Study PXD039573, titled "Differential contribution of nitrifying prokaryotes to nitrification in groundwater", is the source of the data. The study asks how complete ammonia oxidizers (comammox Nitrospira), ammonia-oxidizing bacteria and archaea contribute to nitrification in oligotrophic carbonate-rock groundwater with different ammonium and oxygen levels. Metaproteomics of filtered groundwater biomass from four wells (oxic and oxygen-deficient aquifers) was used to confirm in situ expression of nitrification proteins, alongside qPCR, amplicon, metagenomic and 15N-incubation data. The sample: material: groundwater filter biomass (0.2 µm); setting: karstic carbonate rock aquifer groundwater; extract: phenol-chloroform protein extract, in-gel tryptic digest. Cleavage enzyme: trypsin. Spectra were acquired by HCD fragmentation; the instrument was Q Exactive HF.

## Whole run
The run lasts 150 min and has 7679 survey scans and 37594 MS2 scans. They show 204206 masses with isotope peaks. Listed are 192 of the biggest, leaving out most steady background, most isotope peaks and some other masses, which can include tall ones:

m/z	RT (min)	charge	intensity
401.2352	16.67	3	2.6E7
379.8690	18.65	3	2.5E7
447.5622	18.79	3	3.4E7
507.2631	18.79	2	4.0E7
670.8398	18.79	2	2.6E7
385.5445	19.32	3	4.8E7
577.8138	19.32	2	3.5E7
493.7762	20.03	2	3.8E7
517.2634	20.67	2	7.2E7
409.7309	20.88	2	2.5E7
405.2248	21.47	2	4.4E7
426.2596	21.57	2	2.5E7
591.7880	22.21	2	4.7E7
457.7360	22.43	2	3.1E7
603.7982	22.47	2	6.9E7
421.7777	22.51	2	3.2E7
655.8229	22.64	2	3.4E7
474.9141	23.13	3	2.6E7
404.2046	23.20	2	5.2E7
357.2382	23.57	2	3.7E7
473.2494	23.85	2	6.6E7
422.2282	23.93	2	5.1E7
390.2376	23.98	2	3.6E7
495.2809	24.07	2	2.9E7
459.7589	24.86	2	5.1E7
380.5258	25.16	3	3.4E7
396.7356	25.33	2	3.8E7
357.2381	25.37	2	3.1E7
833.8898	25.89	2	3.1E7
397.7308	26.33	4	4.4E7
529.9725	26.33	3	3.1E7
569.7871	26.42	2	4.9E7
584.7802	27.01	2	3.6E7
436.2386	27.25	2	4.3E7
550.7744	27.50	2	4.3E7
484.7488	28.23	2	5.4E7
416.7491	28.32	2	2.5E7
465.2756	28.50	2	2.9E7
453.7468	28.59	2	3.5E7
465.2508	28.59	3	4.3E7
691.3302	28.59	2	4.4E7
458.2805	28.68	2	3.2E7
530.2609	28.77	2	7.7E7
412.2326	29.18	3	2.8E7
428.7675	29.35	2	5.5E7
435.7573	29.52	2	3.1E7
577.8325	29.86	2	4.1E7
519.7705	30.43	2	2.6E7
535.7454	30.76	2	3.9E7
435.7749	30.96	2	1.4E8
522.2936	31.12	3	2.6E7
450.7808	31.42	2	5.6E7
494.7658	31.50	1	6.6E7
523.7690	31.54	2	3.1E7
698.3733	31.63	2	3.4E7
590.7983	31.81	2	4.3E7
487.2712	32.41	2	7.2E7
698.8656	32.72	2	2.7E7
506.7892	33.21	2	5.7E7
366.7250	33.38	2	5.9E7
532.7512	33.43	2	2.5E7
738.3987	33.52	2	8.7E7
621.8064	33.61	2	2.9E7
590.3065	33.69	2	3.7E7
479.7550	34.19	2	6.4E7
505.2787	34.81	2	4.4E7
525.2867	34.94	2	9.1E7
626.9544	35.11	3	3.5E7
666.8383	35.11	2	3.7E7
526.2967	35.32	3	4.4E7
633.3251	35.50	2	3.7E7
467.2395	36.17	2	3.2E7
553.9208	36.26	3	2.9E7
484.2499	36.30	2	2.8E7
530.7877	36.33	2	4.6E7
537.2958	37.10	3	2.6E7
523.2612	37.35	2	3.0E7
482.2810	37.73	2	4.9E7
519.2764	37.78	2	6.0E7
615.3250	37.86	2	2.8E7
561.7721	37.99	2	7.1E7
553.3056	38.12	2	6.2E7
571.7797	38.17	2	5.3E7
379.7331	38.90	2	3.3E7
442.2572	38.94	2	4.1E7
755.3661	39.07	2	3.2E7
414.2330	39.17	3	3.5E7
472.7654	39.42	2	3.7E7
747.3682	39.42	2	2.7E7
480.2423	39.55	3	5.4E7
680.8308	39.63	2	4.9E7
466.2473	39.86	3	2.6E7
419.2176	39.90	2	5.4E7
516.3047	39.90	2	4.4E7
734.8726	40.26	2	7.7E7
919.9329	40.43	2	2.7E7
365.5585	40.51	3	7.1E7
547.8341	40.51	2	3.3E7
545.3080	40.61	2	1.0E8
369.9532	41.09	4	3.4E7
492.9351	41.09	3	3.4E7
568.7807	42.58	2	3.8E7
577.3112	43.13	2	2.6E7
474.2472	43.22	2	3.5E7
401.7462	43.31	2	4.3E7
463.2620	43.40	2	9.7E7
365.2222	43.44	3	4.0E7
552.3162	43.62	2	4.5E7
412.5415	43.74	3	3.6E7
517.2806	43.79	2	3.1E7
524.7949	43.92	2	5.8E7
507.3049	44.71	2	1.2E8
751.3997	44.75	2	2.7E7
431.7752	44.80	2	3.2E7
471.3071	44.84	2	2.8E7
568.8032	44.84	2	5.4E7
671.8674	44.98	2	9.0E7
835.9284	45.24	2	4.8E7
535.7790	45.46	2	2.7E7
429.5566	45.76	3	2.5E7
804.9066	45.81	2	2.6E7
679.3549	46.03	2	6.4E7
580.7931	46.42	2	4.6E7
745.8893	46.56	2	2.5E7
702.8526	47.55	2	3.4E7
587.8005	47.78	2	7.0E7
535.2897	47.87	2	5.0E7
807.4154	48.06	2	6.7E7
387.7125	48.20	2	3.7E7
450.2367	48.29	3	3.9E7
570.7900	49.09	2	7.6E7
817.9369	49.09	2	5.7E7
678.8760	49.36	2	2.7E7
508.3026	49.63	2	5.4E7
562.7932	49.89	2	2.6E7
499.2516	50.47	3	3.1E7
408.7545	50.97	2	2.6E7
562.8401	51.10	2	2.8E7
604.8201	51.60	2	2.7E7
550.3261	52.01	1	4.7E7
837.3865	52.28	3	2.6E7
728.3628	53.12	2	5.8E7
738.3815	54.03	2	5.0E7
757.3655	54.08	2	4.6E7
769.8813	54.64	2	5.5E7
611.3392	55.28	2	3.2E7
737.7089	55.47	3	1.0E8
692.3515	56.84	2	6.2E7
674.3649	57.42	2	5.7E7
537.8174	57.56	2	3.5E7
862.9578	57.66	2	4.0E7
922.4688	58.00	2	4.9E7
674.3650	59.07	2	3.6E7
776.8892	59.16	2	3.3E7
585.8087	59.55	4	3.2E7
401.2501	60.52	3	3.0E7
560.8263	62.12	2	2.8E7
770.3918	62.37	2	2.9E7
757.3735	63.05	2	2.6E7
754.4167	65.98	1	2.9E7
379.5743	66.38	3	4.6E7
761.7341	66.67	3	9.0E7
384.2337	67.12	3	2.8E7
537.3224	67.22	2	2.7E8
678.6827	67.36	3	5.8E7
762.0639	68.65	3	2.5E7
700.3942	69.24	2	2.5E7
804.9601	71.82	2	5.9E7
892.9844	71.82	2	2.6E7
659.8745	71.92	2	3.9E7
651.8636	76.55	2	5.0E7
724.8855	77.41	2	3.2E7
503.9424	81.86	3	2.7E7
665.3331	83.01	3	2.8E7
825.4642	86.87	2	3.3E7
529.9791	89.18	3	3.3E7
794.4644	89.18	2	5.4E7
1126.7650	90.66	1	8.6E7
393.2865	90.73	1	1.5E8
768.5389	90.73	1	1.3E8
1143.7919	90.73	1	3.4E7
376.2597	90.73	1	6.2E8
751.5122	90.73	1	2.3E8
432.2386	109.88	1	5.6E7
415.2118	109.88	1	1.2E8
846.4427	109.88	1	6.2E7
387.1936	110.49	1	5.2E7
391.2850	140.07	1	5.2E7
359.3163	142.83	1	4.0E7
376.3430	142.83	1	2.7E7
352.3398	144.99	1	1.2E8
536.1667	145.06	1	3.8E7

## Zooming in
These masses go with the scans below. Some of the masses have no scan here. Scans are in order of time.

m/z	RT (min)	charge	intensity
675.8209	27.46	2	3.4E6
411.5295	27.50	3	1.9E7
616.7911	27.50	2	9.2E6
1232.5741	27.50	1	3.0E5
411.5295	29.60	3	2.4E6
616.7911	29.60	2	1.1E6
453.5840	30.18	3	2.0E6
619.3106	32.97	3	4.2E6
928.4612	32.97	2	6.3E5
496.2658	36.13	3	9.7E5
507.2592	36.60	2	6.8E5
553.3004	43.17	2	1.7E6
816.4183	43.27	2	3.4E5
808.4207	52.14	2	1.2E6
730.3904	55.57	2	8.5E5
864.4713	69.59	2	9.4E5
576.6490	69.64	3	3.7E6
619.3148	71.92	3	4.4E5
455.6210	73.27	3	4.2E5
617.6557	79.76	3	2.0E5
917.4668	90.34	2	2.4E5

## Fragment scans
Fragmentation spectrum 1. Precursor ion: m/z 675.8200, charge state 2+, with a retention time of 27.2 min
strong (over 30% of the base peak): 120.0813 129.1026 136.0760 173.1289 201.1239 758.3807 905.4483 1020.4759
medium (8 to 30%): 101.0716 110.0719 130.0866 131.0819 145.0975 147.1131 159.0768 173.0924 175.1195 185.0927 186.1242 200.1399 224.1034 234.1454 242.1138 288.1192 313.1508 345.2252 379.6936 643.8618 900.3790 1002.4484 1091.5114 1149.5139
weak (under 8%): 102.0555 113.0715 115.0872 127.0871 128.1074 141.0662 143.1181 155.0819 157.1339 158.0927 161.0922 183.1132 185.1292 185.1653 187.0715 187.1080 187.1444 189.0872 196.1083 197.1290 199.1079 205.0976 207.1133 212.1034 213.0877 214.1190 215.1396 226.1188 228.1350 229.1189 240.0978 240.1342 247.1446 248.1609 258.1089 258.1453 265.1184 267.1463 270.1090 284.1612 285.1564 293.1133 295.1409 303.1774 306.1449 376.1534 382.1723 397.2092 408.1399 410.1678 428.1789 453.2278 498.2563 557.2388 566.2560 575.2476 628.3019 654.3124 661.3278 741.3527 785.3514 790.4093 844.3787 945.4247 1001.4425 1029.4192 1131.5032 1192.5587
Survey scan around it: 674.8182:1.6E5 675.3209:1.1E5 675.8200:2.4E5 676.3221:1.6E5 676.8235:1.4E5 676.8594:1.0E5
Assignments:
175.1195: y1+ +R
345.2252: y3+ +AV
661.3278: y6+ +NSD
758.3807: y7+ +P
379.6936: y7++
905.4483: y8+ +F
453.2278: y8++
1020.4759: y9+ +D
1091.5114: y10+ +A
1192.5587: y11+ +T
159.0768: b2+ +GT
158.0927: y1-NH3+
741.3527: y7-NH3+
141.0662: b2-H2O+
242.1138: b3-H2O+
313.1508: b4-H2O+
428.1789: b5-H2O+
575.2476: b6-H2O+
131.0819: a2+
270.1090: TAD-H2O internal
288.1192: TAD internal
120.0813: immonium F
Plausible peptides:
1. GTTADFPNSDAVR 0.75

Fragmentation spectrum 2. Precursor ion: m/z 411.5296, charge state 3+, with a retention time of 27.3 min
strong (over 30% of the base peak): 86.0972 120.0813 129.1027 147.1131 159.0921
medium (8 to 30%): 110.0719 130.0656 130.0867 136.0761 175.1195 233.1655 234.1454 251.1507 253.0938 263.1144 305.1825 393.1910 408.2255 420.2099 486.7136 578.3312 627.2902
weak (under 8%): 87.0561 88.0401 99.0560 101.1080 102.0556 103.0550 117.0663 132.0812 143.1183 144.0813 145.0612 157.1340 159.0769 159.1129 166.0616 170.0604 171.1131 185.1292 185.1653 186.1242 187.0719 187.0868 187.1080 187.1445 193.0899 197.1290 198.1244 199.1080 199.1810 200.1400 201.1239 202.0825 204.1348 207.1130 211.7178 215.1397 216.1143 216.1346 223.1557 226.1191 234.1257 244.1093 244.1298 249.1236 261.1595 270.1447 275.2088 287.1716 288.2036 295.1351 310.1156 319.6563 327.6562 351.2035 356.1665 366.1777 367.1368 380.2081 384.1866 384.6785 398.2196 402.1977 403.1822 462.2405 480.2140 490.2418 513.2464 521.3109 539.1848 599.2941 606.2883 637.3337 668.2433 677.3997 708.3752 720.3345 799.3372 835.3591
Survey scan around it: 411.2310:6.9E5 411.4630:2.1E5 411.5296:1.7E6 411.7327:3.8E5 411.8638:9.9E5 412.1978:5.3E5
Assignments:
147.1131: y1+ +K
234.1454: y2+ +S
305.1825: y3+ +A
420.2099: y4+ +D
606.2883: y5+ +W
720.3345: y7+ +GG
835.3591: y8+ +D
486.7136: y9++ +H
261.1595: b2+ +FL
398.2196: b3+ +H
513.2464: b4+ +D
627.2902: b6+ +GG
129.1027: y1-H2O+
130.0867: y1-NH3+
216.1346: y2-H2O+
287.1716: y3-H2O+
402.1977: y4-H2O+
403.1822: y4-NH3+
295.1351: y5-NH3++
380.2081: b3-H2O+
233.1655: a2+
599.2941: a6+
159.0769: AS internal
187.0719: DA internal
216.1143: GW-CO internal
223.1557: LH-CO internal
244.1093: GW internal
251.1507: LH internal
253.0938: HD internal
310.1156: HDG internal
366.1777: LHD internal
367.1368: HDGG internal
86.0972: immonium L/I
88.0401: immonium D
101.1080: immonium K
110.0719: immonium H
120.0813: immonium F
159.0921: immonium W
Plausible peptides:
1. FLHDGGWDASK 0.99

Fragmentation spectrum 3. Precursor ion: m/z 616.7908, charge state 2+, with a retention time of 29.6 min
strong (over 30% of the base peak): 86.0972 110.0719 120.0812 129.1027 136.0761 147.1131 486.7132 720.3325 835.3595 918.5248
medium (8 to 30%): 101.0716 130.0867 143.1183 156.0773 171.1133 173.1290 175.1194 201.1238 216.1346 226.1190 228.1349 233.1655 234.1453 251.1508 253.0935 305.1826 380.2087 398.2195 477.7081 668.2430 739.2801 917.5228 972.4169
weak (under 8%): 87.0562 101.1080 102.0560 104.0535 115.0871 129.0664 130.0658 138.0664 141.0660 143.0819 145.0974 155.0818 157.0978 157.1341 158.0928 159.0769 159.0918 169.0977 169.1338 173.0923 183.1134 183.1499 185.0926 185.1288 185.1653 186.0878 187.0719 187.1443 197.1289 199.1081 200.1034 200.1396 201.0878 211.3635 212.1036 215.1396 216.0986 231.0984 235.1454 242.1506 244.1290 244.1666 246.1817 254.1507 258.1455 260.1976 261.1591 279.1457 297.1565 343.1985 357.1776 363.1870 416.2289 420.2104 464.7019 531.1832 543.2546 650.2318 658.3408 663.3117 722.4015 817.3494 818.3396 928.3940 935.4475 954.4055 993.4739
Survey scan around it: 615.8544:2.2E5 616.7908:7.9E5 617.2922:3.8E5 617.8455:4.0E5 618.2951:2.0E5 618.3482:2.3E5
The same neutral mass as scan 2, at another charge, but 2 min later. Recurring here: scan 2's b3+, y1+, y2+, y3+, y4+, y7+, y8+ and y9++.
Assignments:
147.1131: y1+ +K
234.1453: y2+ +S
305.1826: y3+ +A
420.2104: y4+ +D
663.3117: y6+ +GW
720.3325: y7+ +G
835.3595: y8+ +D
972.4169: y9+ +H
486.7132: y9++
543.2546: y10++ +L
261.1591: b2+ +FL
398.2195: b3+ +H
928.3940: b8+
464.7019: b8++
129.1027: y1-H2O+
130.0867: y1-NH3+
216.1346: y2-H2O+
817.3494: y8-H2O+
818.3396: y8-NH3+
954.4055: y9-H2O+
477.7081: y9-H2O++
380.2087: b3-H2O+
233.1655: a2+
141.0660: AS-H2O internal
159.0769: AS internal
187.0719: DA internal
251.1508: LH internal
253.0935: HD internal
86.0972: immonium L/I
101.1080: immonium K
110.0719: immonium H
120.0812: immonium F
159.0918: immonium W
Plausible peptides:
1. FLHDGGWDASK 0.99

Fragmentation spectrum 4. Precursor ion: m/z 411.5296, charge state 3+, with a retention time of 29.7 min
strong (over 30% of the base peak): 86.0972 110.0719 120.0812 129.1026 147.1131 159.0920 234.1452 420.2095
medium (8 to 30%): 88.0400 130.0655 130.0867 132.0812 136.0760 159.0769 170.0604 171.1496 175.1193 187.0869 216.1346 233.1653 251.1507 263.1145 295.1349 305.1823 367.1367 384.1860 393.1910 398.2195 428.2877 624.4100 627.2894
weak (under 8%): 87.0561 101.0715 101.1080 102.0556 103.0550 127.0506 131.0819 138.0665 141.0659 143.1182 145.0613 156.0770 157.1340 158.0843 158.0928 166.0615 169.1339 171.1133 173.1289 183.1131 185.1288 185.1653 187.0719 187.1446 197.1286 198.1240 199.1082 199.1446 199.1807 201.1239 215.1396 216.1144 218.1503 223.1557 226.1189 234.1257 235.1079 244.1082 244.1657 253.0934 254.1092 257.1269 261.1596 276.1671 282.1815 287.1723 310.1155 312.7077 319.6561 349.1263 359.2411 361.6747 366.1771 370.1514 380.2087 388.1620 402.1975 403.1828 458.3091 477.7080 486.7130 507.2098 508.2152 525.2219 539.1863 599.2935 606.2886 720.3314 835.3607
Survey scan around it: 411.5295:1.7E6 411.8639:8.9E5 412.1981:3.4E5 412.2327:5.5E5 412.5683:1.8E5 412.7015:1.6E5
The same precursor as scan 2, but 2 min later. Recurring here: scan 2's y1+, y2+, y3+, y4+, y5+, y7+, y8+ and y9++.
Assignments:
147.1131: y1+ +K
234.1452: y2+ +S
305.1823: y3+ +A
420.2095: y4+ +D
606.2886: y5+ +W
720.3314: y7+ +GG
835.3607: y8+ +D
486.7130: y9++ +H
261.1596: b2+ +FL
398.2195: b3+ +H
257.1269: b4++ +D
627.2894: b6+ +GG
129.1026: y1-H2O+
130.0867: y1-NH3+
216.1346: y2-H2O+
287.1723: y3-H2O+
402.1975: y4-H2O+
403.1828: y4-NH3+
295.1349: y5-NH3++
477.7080: y9-H2O++
380.2087: b3-H2O+
233.1653: a2+
599.2935: a6+
131.0819: AS-CO internal
141.0659: AS-H2O internal
159.0769: AS internal
187.0719: DA internal
216.1144: GW-CO internal
223.1557: LH-CO internal
244.1082: GW internal
251.1507: LH internal
253.0934: HD internal
310.1155: HDG internal
366.1771: LHD internal
367.1367: HDGG internal
86.0972: immonium L/I
88.0400: immonium D
101.1080: immonium K
110.0719: immonium H
120.0812: immonium F
159.0920: immonium W
Plausible peptides:
1. FLHDGGWDASK 0.99

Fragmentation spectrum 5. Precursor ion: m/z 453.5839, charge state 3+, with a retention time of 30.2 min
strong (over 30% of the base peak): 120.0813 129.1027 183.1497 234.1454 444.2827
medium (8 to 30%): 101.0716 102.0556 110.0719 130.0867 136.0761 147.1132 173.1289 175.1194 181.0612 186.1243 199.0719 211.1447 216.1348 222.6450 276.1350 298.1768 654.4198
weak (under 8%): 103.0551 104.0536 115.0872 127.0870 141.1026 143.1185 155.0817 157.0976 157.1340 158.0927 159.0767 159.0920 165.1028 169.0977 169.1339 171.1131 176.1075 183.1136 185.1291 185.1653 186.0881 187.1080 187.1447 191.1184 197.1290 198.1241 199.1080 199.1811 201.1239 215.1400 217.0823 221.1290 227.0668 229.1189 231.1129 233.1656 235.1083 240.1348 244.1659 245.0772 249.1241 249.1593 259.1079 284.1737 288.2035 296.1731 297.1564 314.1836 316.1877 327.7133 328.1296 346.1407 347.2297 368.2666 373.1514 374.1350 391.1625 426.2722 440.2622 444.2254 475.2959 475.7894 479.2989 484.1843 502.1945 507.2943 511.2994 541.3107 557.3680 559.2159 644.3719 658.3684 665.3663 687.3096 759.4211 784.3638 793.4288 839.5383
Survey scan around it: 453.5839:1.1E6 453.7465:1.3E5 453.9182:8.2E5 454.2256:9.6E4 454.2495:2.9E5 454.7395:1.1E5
Assignments: none
Plausible peptides: no reliable match

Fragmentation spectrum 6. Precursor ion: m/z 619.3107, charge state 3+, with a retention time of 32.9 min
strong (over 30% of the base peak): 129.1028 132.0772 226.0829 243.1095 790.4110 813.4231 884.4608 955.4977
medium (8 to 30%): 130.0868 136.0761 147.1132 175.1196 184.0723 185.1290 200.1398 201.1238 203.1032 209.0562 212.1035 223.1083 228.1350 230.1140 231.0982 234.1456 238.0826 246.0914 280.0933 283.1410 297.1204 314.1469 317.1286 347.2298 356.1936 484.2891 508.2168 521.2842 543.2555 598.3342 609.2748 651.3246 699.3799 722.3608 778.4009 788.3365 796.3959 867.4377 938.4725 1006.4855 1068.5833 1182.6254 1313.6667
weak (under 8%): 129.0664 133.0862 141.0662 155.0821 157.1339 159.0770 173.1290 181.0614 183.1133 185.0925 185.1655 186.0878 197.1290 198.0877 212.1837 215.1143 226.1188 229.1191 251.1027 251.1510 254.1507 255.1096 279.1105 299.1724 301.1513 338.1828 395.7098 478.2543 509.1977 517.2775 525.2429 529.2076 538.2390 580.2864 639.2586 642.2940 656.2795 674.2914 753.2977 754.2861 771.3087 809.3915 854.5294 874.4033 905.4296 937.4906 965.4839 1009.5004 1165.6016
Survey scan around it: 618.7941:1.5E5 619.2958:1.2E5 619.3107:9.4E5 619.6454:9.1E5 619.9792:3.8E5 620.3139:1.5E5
Assignments:
674.2914: y7+
788.3365: y9+ +GG
243.1095: b2+ +QN
314.1469: b3+ +A
813.4231: b8+
884.4608: b9+ +A
1068.5833: b11+ +LA
1182.6254: b13+ +GG
159.0770: y2-H2O+
656.2795: y7-H2O+
226.0829: b2-NH3+
297.1204: b3-NH3+
796.3959: b8-NH3+
867.4377: b9-NH3+
1165.6016: b13-NH3+
215.1143: a2+
186.0878: AGG internal
212.1035: GGP internal
283.1410: AGGP internal
299.1724: LAGG internal
356.1936: NAGL internal
Plausible peptides:
1. QNAGLISEALAGGPGDLDGT 0.40
2. QNAGLISEAALGGPGDLDGT 0.15
The order of two neighbouring residues is in doubt.

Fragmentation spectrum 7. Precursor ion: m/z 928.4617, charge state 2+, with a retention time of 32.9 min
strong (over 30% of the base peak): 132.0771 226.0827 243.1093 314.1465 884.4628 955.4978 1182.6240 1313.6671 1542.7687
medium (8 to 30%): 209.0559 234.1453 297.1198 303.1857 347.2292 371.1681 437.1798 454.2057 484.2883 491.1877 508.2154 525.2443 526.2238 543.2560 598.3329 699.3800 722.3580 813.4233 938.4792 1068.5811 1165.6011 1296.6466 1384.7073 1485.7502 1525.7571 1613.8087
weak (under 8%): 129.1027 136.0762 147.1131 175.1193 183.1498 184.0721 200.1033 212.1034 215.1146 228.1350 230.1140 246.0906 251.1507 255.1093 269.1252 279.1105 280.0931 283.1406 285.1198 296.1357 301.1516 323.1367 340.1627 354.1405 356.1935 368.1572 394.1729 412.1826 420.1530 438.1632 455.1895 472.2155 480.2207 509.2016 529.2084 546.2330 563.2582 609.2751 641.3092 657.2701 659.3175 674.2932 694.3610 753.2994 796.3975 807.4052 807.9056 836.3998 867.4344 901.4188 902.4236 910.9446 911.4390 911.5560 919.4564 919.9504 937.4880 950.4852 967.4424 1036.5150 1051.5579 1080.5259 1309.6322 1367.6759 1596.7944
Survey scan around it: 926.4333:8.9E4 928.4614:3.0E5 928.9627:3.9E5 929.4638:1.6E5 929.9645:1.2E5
Assignments:
674.2932: y7+
1485.7502: y16+
1542.7687: y17+ +G
1613.8087: y18+ +A
243.1093: b2+ +QN
314.1465: b3+ +A
371.1681: b4+ +G
813.4233: b8+
884.4628: b9+ +A
1068.5811: b11+ +LA
1182.6240: b13+ +GG
226.0827: b2-NH3+
296.1357: b3-H2O+
297.1198: b3-NH3+
354.1405: b4-NH3+
796.3975: b8-NH3+
867.4344: b9-NH3+
1051.5579: b11-NH3+
1165.6011: b13-NH3+
215.1146: a2+
919.4564: parent-H2O++
919.9504: parent-NH3++
212.1034: GGP internal
269.1252: GGPG internal
283.1406: AGGP internal
356.1935: NAGL internal
Plausible peptides:
1. QNAGLISEALAGGPGDLDGT 0.35
2. NQAGLISEALAGGPGDLDGT 0.15
The order of two neighbouring residues is in doubt.

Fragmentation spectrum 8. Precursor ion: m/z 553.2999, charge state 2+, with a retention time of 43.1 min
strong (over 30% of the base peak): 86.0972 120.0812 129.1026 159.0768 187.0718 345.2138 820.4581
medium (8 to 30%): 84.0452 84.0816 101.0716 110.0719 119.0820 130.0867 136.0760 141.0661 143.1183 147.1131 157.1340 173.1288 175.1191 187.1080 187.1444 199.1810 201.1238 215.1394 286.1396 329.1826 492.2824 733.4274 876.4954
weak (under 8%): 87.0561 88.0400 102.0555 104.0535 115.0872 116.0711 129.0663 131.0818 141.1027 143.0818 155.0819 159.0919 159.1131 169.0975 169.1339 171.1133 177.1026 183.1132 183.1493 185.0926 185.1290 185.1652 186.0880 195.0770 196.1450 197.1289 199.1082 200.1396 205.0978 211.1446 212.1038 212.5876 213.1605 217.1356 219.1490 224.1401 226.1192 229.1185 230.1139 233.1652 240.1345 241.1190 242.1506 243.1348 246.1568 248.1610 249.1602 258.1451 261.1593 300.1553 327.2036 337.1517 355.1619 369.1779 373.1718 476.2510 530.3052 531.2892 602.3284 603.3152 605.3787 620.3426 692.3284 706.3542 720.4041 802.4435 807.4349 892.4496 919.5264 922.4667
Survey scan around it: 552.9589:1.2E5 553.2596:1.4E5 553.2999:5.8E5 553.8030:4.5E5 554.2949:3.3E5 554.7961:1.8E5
Assignments:
147.1131: y1+ +K
248.1610: y2+ +T
345.2138: y3+ +P
492.2824: y4+ +F
620.3426: y5+ +Q
733.4274: y6+ +L
820.4581: y7+ +S
919.5264: y8+ +V
187.0718: b2+ +DA
286.1396: b3+ +V
373.1718: b4+ +S
129.1026: y1-H2O+
130.0867: y1-NH3+
327.2036: y3-H2O+
602.3284: y5-H2O+
603.3152: y5-NH3+
802.4435: y7-H2O+
355.1619: b4-H2O+
88.0400: a1+
159.0768: a2+
258.1451: a3+
143.1183: AV-CO internal
159.1131: VS-CO internal
169.0975: VS-H2O internal
171.1133: AV internal
173.1288: SL-CO internal
183.1132: SL-H2O internal
187.1080: VS internal
199.1082: PT internal
201.1238: SL internal
242.1506: LQ internal
329.1826: SLQ internal
476.2510: SLQF internal
84.0452: immonium Q-NH3
84.0816: immonium K-NH3
86.0972: immonium L/I
101.0716: immonium Q
120.0812: immonium F
Plausible peptides:
1. DAVSLQFPTK 0.99

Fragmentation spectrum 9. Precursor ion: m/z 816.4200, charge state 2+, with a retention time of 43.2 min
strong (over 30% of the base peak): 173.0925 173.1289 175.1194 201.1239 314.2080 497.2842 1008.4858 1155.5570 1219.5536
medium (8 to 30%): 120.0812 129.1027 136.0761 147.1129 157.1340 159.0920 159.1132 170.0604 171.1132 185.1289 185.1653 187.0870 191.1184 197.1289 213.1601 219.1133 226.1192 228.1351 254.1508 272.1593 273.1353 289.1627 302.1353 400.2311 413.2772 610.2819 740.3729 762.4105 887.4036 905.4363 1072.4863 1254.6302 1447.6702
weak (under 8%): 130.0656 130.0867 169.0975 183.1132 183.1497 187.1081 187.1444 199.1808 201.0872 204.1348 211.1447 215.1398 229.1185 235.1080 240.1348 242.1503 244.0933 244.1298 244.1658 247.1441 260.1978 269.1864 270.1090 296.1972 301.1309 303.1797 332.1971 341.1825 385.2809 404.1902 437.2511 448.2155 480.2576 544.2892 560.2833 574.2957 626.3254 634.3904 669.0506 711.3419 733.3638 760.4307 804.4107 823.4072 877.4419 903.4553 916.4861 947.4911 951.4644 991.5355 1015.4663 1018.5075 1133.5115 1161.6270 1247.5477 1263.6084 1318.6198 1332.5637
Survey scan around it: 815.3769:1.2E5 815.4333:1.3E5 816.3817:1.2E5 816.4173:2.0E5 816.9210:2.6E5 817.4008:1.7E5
Assignments:
175.1194: y1+ +R
303.1797: y3+ +GA
400.2311: y4+ +P
497.2842: y5+ +P
626.3254: y6+ +E
740.3729: y7+ +N
887.4036: y8+ +M[+15.9949]
1015.4663: y9+ +Q
1072.4863: y10+ +G
1219.5536: y11+ +F
610.2819: y11++
1318.6198: y12+ +V
201.1239: b2+ +TV
314.2080: b3+ +L
413.2772: b4+ +V
480.2576: y5-NH3+
823.4072: y8-CH4SO+
951.4644: y9-CH4SO+
1008.4858: y10-CH4SO+
1155.5570: y11-CH4SO+
1254.6302: y12-CH4SO+
183.1132: b2-H2O+
296.1972: b3-H2O+
173.1289: a2+
385.2809: a4+
226.1192: PGA internal
120.0812: immonium F
Plausible peptides:
1. TVLVFGQM[+15.9949]NEPPGAR 0.99

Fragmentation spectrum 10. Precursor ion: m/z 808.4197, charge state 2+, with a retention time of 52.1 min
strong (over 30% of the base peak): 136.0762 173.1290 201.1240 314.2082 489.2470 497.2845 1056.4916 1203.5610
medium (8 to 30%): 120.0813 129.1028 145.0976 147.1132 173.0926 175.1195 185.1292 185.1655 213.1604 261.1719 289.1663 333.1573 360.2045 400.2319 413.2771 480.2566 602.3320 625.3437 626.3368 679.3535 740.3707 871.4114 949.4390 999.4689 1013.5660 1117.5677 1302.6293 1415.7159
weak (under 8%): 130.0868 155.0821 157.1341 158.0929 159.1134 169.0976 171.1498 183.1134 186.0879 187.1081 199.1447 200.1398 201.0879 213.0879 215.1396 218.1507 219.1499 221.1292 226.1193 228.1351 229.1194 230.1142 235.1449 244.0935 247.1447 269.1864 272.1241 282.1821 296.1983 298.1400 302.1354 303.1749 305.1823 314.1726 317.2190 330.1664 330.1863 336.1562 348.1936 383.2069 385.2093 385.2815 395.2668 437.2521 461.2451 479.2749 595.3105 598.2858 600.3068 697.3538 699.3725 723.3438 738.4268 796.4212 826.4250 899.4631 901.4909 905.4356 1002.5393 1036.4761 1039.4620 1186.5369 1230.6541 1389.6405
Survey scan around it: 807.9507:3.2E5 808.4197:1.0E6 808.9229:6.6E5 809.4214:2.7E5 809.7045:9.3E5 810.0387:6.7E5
Against scan 9, the neutral mass is about 16.00 Da lighter. The peaks in common include that scan's b2+, b3+, b4+, y1+, y3+, y4+, y5+ and y7+. Shifted by that mass: that scan's y8+ to 871.4114, y9+ to 999.4689, y10+ to 1056.4916, y11+ to 1203.5610, y12+ to 1302.6293.
Assignments:
175.1195: y1+ +R
303.1749: y3+ +GA
400.2319: y4+ +P
497.2845: y5+ +P
740.3707: y7+ +NE
871.4114: y8+ +M
999.4689: y9+ +Q
1056.4916: y10+ +G
1203.5610: y11+ +F
1302.6293: y12+ +V
1415.7159: y13+ +L
201.1240: b2+ +TV
314.2082: b3+ +L
413.2771: b4+ +V
158.0929: y1-NH3+
383.2069: y4-NH3+
480.2566: y5-NH3+
723.3438: y7-NH3+
1039.4620: y10-NH3+
1186.5369: y11-NH3+
183.1134: b2-H2O+
296.1983: b3-H2O+
395.2668: b4-H2O+
173.1290: a2+
385.2815: a4+
155.0821: PG internal
185.1655: VL-CO internal
186.0879: GQ internal
213.1604: VL internal
219.1499: VF-CO internal
226.1193: PGA internal
244.0935: NE internal
247.1447: VF internal
333.1573: FGQ internal
120.0813: immonium F
Plausible peptides:
1. TVLVFGQMNEPPGAR 0.99

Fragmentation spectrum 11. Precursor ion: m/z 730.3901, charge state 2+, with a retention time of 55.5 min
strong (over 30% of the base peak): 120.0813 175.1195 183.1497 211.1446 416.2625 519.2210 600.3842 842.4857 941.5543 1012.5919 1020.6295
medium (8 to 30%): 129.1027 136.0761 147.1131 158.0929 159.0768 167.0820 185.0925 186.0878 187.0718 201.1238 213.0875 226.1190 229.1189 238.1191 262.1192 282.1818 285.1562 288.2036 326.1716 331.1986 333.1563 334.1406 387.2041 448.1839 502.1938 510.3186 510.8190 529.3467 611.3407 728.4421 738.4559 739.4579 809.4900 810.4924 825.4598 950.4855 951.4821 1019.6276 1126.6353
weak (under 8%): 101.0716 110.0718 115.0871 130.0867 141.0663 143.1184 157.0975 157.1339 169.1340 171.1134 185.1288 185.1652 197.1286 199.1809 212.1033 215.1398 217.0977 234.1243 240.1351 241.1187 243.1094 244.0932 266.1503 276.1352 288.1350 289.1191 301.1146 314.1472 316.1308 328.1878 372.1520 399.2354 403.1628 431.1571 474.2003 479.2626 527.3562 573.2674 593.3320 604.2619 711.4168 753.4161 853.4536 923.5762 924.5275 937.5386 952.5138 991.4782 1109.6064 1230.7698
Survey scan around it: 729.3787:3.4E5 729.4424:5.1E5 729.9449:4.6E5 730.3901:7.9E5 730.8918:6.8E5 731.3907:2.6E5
Assignments:
175.1195: y1+ +R
288.2036: y2+ +I
416.2625: y3+ +Q
529.3467: y4+ +I
600.3842: y5+ +A
728.4421: y6+ +Q
842.4857: y7+ +N
941.5543: y8+ +V
1012.5919: y9+ +A
1126.6353: y10+ +N
187.0718: b2+ +DA
334.1406: b3+ +F
448.1839: b4+ +N
519.2210: b5+ +A
158.0929: y1-NH3+
399.2354: y3-NH3+
711.4168: y6-NH3+
825.4598: y7-NH3+
924.5275: y8-NH3+
1109.6064: y10-NH3+
316.1308: b3-H2O+
431.1571: b4-NH3+
502.1938: b5-NH3+
159.0768: a2+
143.1184: AV-CO internal
157.1339: AI-CO internal
171.1134: AV internal
185.1288: AI internal
186.0878: NA internal
234.1243: FN-CO internal
243.1094: NQ internal
262.1192: FN internal
285.1562: NAV internal
314.1472: NQA internal
333.1563: AFN internal
101.0716: immonium Q
120.0813: immonium F
Plausible peptides:
1. DAFNAVNQAIQIR 0.99

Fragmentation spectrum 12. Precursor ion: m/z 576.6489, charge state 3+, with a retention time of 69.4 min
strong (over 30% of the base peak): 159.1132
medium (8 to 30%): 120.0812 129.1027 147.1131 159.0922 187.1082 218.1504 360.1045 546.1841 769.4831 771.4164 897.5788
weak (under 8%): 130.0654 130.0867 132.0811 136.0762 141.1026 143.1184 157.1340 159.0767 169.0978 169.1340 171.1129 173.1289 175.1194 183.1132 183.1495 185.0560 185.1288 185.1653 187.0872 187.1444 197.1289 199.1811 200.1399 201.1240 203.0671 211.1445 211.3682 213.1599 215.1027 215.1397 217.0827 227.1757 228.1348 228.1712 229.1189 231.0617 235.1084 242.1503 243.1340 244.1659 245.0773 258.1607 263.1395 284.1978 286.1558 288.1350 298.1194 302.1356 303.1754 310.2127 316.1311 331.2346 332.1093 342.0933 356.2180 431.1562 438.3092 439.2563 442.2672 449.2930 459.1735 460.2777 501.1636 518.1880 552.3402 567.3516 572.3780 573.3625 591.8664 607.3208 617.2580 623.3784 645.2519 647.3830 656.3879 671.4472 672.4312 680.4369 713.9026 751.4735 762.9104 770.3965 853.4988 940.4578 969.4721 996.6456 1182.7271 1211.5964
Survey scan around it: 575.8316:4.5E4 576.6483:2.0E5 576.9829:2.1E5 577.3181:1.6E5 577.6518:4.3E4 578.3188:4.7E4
Assignments:
147.1131: y1+ +K
218.1504: y2+ +A
331.2346: y3+ +L
460.2777: y4+ +E
573.3625: y5+ +L
672.4312: y6+ +V
769.4831: y7+ +P
897.5788: y8+ +K
449.2930: y8++
996.6456: y9+ +V
1182.7271: y10+ +W
591.8664: y10++
656.3879: y11++ +E
713.9026: y12++ +D
771.4164: y13++ +D
187.1082: b2+ +SV
302.1356: b3+ +D
129.1027: y1-H2O+
130.0867: y1-NH3+
200.1399: y2-H2O+
201.1240: y2-NH3+
442.2672: y4-H2O+
751.4735: y7-H2O+
647.3830: y11-H2O++
169.0978: b2-H2O+
159.1132: a2+
157.1340: LA-CO internal
169.1340: PV-CO internal
185.1288: LA internal
185.1653: VL-CO internal
197.1289: PV internal
203.0671: DD-CO internal
213.1599: VL internal
215.1027: VD internal
215.1397: LE-CO internal
217.0827: DE-CO internal
228.1712: VK internal
231.0617: DD internal
243.1340: LE internal
245.0773: DE internal
258.1607: WV-CO internal
286.1558: WV internal
288.1350: EW-CO internal
298.1194: EW-H2O internal
310.2127: PVL internal
316.1311: EW internal
342.0933: DDE-H2O internal
356.2180: LEL internal
360.1045: DDE internal
431.1562: DEW internal
438.3092: KPVL internal
439.2563: PVLE internal
459.1735: VDDE internal
546.1841: DDEW internal
552.3402: PVLEL internal
623.3784: PVLELA internal
159.0922: immonium W
Plausible peptides:
1. SVDDEWVKPVLELAK 0.99

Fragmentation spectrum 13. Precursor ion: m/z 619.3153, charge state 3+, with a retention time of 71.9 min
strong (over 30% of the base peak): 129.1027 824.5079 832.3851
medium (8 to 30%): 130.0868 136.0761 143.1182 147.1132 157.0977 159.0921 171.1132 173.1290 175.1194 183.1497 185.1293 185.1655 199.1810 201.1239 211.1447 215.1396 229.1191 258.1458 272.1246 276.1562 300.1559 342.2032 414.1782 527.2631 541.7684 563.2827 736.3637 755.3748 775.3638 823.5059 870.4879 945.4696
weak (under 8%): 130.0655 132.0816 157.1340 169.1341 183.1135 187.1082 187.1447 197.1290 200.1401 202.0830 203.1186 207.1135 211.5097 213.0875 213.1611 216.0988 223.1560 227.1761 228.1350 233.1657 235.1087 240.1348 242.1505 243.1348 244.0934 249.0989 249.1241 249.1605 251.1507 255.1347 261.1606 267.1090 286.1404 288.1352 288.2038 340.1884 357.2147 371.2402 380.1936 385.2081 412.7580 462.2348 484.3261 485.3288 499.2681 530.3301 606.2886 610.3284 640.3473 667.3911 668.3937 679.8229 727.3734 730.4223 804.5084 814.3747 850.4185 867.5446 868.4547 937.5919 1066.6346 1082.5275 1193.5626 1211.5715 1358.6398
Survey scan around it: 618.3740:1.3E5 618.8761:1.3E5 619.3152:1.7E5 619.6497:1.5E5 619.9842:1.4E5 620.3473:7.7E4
Assignments:
147.1132: y1+ +K
276.1562: y2+ +E
462.2348: y3+ +W
563.2827: y4+ +T
775.3638: y6+ +PD
832.3851: y7+ +G
945.4696: y8+ +I
1082.5275: y9+ +H
541.7684: y9++
1211.5715: y10+ +E
606.2886: y10++
1358.6398: y11+ +F
679.8229: y11++
736.3637: y12++ +I
850.4185: y14++ +DL
157.0977: b2+ +GV
272.1246: b3+ +D
385.2081: b4+ +L
130.0868: y1-NH3+
258.1458: y2-H2O+
814.3747: y7-H2O+
1193.5626: y10-H2O+
129.1027: a2+
357.2147: a4+
342.2032: DLI internal
380.1936: EHI internal
414.1782: FEH internal
527.2631: IFEH internal
159.0921: immonium W
Plausible peptides:
1. GVDLIFEHIGPDTWEK 0.99

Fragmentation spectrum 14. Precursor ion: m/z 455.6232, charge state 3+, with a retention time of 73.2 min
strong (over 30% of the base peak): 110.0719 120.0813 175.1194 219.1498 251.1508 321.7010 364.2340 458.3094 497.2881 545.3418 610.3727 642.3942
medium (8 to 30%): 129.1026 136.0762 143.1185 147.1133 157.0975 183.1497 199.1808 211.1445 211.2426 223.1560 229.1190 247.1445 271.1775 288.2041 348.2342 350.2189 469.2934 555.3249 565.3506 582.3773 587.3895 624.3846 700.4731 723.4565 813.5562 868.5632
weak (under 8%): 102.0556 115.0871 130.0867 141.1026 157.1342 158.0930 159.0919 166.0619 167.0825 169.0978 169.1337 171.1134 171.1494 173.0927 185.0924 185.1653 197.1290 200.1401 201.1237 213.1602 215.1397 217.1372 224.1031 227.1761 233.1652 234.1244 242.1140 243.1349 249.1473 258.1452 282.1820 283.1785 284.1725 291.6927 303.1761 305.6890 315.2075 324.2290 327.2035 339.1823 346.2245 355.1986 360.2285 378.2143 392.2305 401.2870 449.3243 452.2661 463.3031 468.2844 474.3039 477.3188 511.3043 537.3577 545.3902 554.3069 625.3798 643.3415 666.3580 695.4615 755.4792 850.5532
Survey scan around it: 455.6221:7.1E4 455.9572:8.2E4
Assignments:
175.1194: y1+ +R
288.2041: y2+ +L
401.2870: y3+ +I
458.3094: y4+ +G
545.3418: y5+ +S
642.3942: y6+ +P
321.7010: y6++
755.4792: y7+ +I
868.5632: y8+ +L
247.1445: b2+ +FV
360.2285: b3+ +L
497.2881: b4+ +H
249.1473: b4++
610.3727: b5+ +L
305.6890: b5++
723.4565: b6+ +I
158.0930: y1-NH3+
271.1775: y2-NH3+
624.3846: y6-H2O+
850.5532: y8-H2O+
219.1498: a2+
469.2934: a4+
582.3773: a5+
695.4615: a6+
143.1185: GI-CO internal
157.0975: PS-CO internal
167.0825: PS-H2O internal
171.1134: GI internal
183.1497: IP-CO internal
185.0924: PS internal
185.1653: VL-CO internal
199.1808: LI-CO internal
211.1445: IP internal
213.1602: VL internal
223.1560: LH-CO internal
224.1031: PSG-H2O internal
227.1761: LI internal
242.1140: PSG internal
251.1508: LH internal
258.1452: SGI internal
324.2290: LIP internal
350.2189: VLH internal
355.1986: IPSG internal
364.2340: LHL internal
463.3031: VLHL internal
468.2844: PSGIL internal
477.3188: LHLI internal
110.0719: immonium H
120.0813: immonium F
Plausible peptides:
1. FVLHLIPSGILR 0.90

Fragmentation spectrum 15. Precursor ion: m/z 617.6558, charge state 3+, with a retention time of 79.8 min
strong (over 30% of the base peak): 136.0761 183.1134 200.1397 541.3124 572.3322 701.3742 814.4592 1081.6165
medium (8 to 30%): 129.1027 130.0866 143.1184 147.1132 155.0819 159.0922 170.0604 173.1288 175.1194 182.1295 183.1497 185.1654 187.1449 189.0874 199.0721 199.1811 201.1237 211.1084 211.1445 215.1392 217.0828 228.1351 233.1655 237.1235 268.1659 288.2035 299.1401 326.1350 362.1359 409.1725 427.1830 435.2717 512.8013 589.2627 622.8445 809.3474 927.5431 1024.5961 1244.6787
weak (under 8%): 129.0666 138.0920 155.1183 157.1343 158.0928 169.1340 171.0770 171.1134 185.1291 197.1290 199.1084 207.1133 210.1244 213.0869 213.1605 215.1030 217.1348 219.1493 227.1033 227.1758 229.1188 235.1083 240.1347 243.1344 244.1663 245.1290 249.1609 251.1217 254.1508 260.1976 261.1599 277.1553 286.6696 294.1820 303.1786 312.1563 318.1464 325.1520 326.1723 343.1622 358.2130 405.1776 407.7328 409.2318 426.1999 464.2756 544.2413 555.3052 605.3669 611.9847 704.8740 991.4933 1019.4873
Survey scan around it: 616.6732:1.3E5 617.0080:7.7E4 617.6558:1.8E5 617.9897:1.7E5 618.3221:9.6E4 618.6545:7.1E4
Assignments:
175.1194: y1+ +R
288.2035: y2+ +L
435.2717: y3+ +F
572.3322: y4+ +H
286.6696: y4++
701.3742: y5+ +E
814.4592: y6+ +L
407.7328: y6++
927.5431: y7+ +L
464.2756: y7++
1024.5961: y8+ +P
512.8013: y8++
1081.6165: y9+ +G
541.3124: y9++
1244.6787: y10+ +Y
622.8445: y10++
228.1351: b2+ +QV
343.1622: b3+ +D
158.0928: y1-NH3+
555.3052: y4-NH3+
210.1244: b2-H2O+
211.1084: b2-NH3+
325.1520: b3-H2O+
326.1350: b3-NH3+
426.1999: b4-H2O+
427.1830: b4-NH3+
589.2627: b5-H2O+
809.3474: b7-H2O+
1019.4873: b9-H2O+
200.1397: a2+
611.9847: parent-NH3+++
155.0819: GP internal
183.1497: PL-CO internal
189.0874: DT-CO internal
199.0721: DT-H2O internal
199.1811: LL-CO internal
211.1445: PL internal
215.1030: VD internal
215.1392: LE-CO internal
217.0828: DT internal
227.1758: LL internal
233.1655: FL-CO internal
243.1344: LE internal
261.1599: FL internal
268.1659: GPL internal
318.1464: YGP internal
136.0761: immonium Y
Plausible peptides:
1. QVDTYYGPLLEHFLR 0.99

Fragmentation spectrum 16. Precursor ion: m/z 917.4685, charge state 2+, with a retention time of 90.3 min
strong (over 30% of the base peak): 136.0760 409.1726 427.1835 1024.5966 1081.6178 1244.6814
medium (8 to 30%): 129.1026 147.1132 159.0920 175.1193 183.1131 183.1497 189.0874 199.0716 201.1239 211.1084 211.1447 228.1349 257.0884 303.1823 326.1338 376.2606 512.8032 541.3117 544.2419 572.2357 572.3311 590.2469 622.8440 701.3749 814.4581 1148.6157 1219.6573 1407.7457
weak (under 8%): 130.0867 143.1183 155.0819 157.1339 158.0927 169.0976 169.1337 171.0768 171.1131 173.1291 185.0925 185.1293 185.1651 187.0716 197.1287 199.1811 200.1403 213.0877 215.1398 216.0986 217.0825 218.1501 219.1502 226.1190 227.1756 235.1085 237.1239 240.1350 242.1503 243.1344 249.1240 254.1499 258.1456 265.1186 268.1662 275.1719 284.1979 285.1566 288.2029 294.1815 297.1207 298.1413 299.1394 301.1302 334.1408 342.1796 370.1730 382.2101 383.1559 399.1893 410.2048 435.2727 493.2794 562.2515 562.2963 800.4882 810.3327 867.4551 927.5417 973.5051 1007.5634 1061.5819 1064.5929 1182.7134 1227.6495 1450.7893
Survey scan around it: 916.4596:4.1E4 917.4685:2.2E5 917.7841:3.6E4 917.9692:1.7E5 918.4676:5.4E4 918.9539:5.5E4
Against scan 15, this peptide measures about 17.02 Da lighter. Recurring here: that scan's y6+, y7+, y8+, y8++, y9+, y9++, y10+ and y10++. Shifted by that mass: that scan's b2+ to 211.1084, b3+ to 326.1338.
Assignments:
175.1193: y1+ +R
288.2029: y2+ +L
435.2727: y3+ +F
572.3311: y4+ +H
701.3749: y5+ +E
814.4581: y6+ +L
927.5417: y7+ +L
1024.5966: y8+ +P
512.8032: y8++
1081.6178: y9+ +G
541.3117: y9++
1244.6814: y10+ +Y
622.8440: y10++
1407.7457: y11+ +Y
211.1084: b2+ +[-17.0265]-QV
326.1338: b3+ +D
427.1835: b4+ +T
590.2469: b5+ +Y
810.3327: b7+ +YG
158.0927: y1-NH3+
1007.5634: y8-NH3+
1064.5929: y9-NH3+
1227.6495: y10-NH3+
409.1726: b4-H2O+
572.2357: b5-H2O+
183.1131: a2+
298.1413: a3+
399.1893: a4+
562.2515: a5+
155.0819: GP internal
183.1497: PL-CO internal
189.0874: DT-CO internal
199.0716: DT-H2O internal
199.1811: LL-CO internal
211.1447: PL internal
215.1398: LE-CO internal
217.0825: DT internal
227.1756: LL internal
237.1239: TY-CO internal
243.1344: LE internal
265.1186: TY internal
268.1662: GPL internal
493.2794: LLEH internal
136.0760: immonium Y
Plausible peptides:
1. [-17.0265]-QVDTYYGPLLEHFLR 0.99

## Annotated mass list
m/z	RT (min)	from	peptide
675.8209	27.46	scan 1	GTTADFPNSDAVR (uncertain)
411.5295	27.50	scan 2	FLHDGGWDASK
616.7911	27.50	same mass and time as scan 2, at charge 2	FLHDGGWDASK
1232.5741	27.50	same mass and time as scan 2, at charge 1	FLHDGGWDASK
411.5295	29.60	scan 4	FLHDGGWDASK
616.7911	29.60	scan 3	FLHDGGWDASK
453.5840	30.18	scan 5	unlabelled
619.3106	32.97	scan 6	QNAGLISEALAGGPGDLDGT (only a guess)
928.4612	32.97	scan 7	QNAGLISEALAGGPGDLDGT (only a guess)
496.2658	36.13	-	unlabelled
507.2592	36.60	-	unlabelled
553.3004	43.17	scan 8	DAVSLQFPTK
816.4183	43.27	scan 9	TVLVFGQM[+15.9949]NEPPGAR
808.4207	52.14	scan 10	TVLVFGQMNEPPGAR
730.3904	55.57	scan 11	DAFNAVNQAIQIR
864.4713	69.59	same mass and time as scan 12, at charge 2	SVDDEWVKPVLELAK
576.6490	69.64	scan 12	SVDDEWVKPVLELAK
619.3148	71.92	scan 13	GVDLIFEHIGPDTWEK
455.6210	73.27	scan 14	FVLHLIPSGILR
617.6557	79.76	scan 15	QVDTYYGPLLEHFLR
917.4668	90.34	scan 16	[-17.0265]-QVDTYYGPLLEHFLR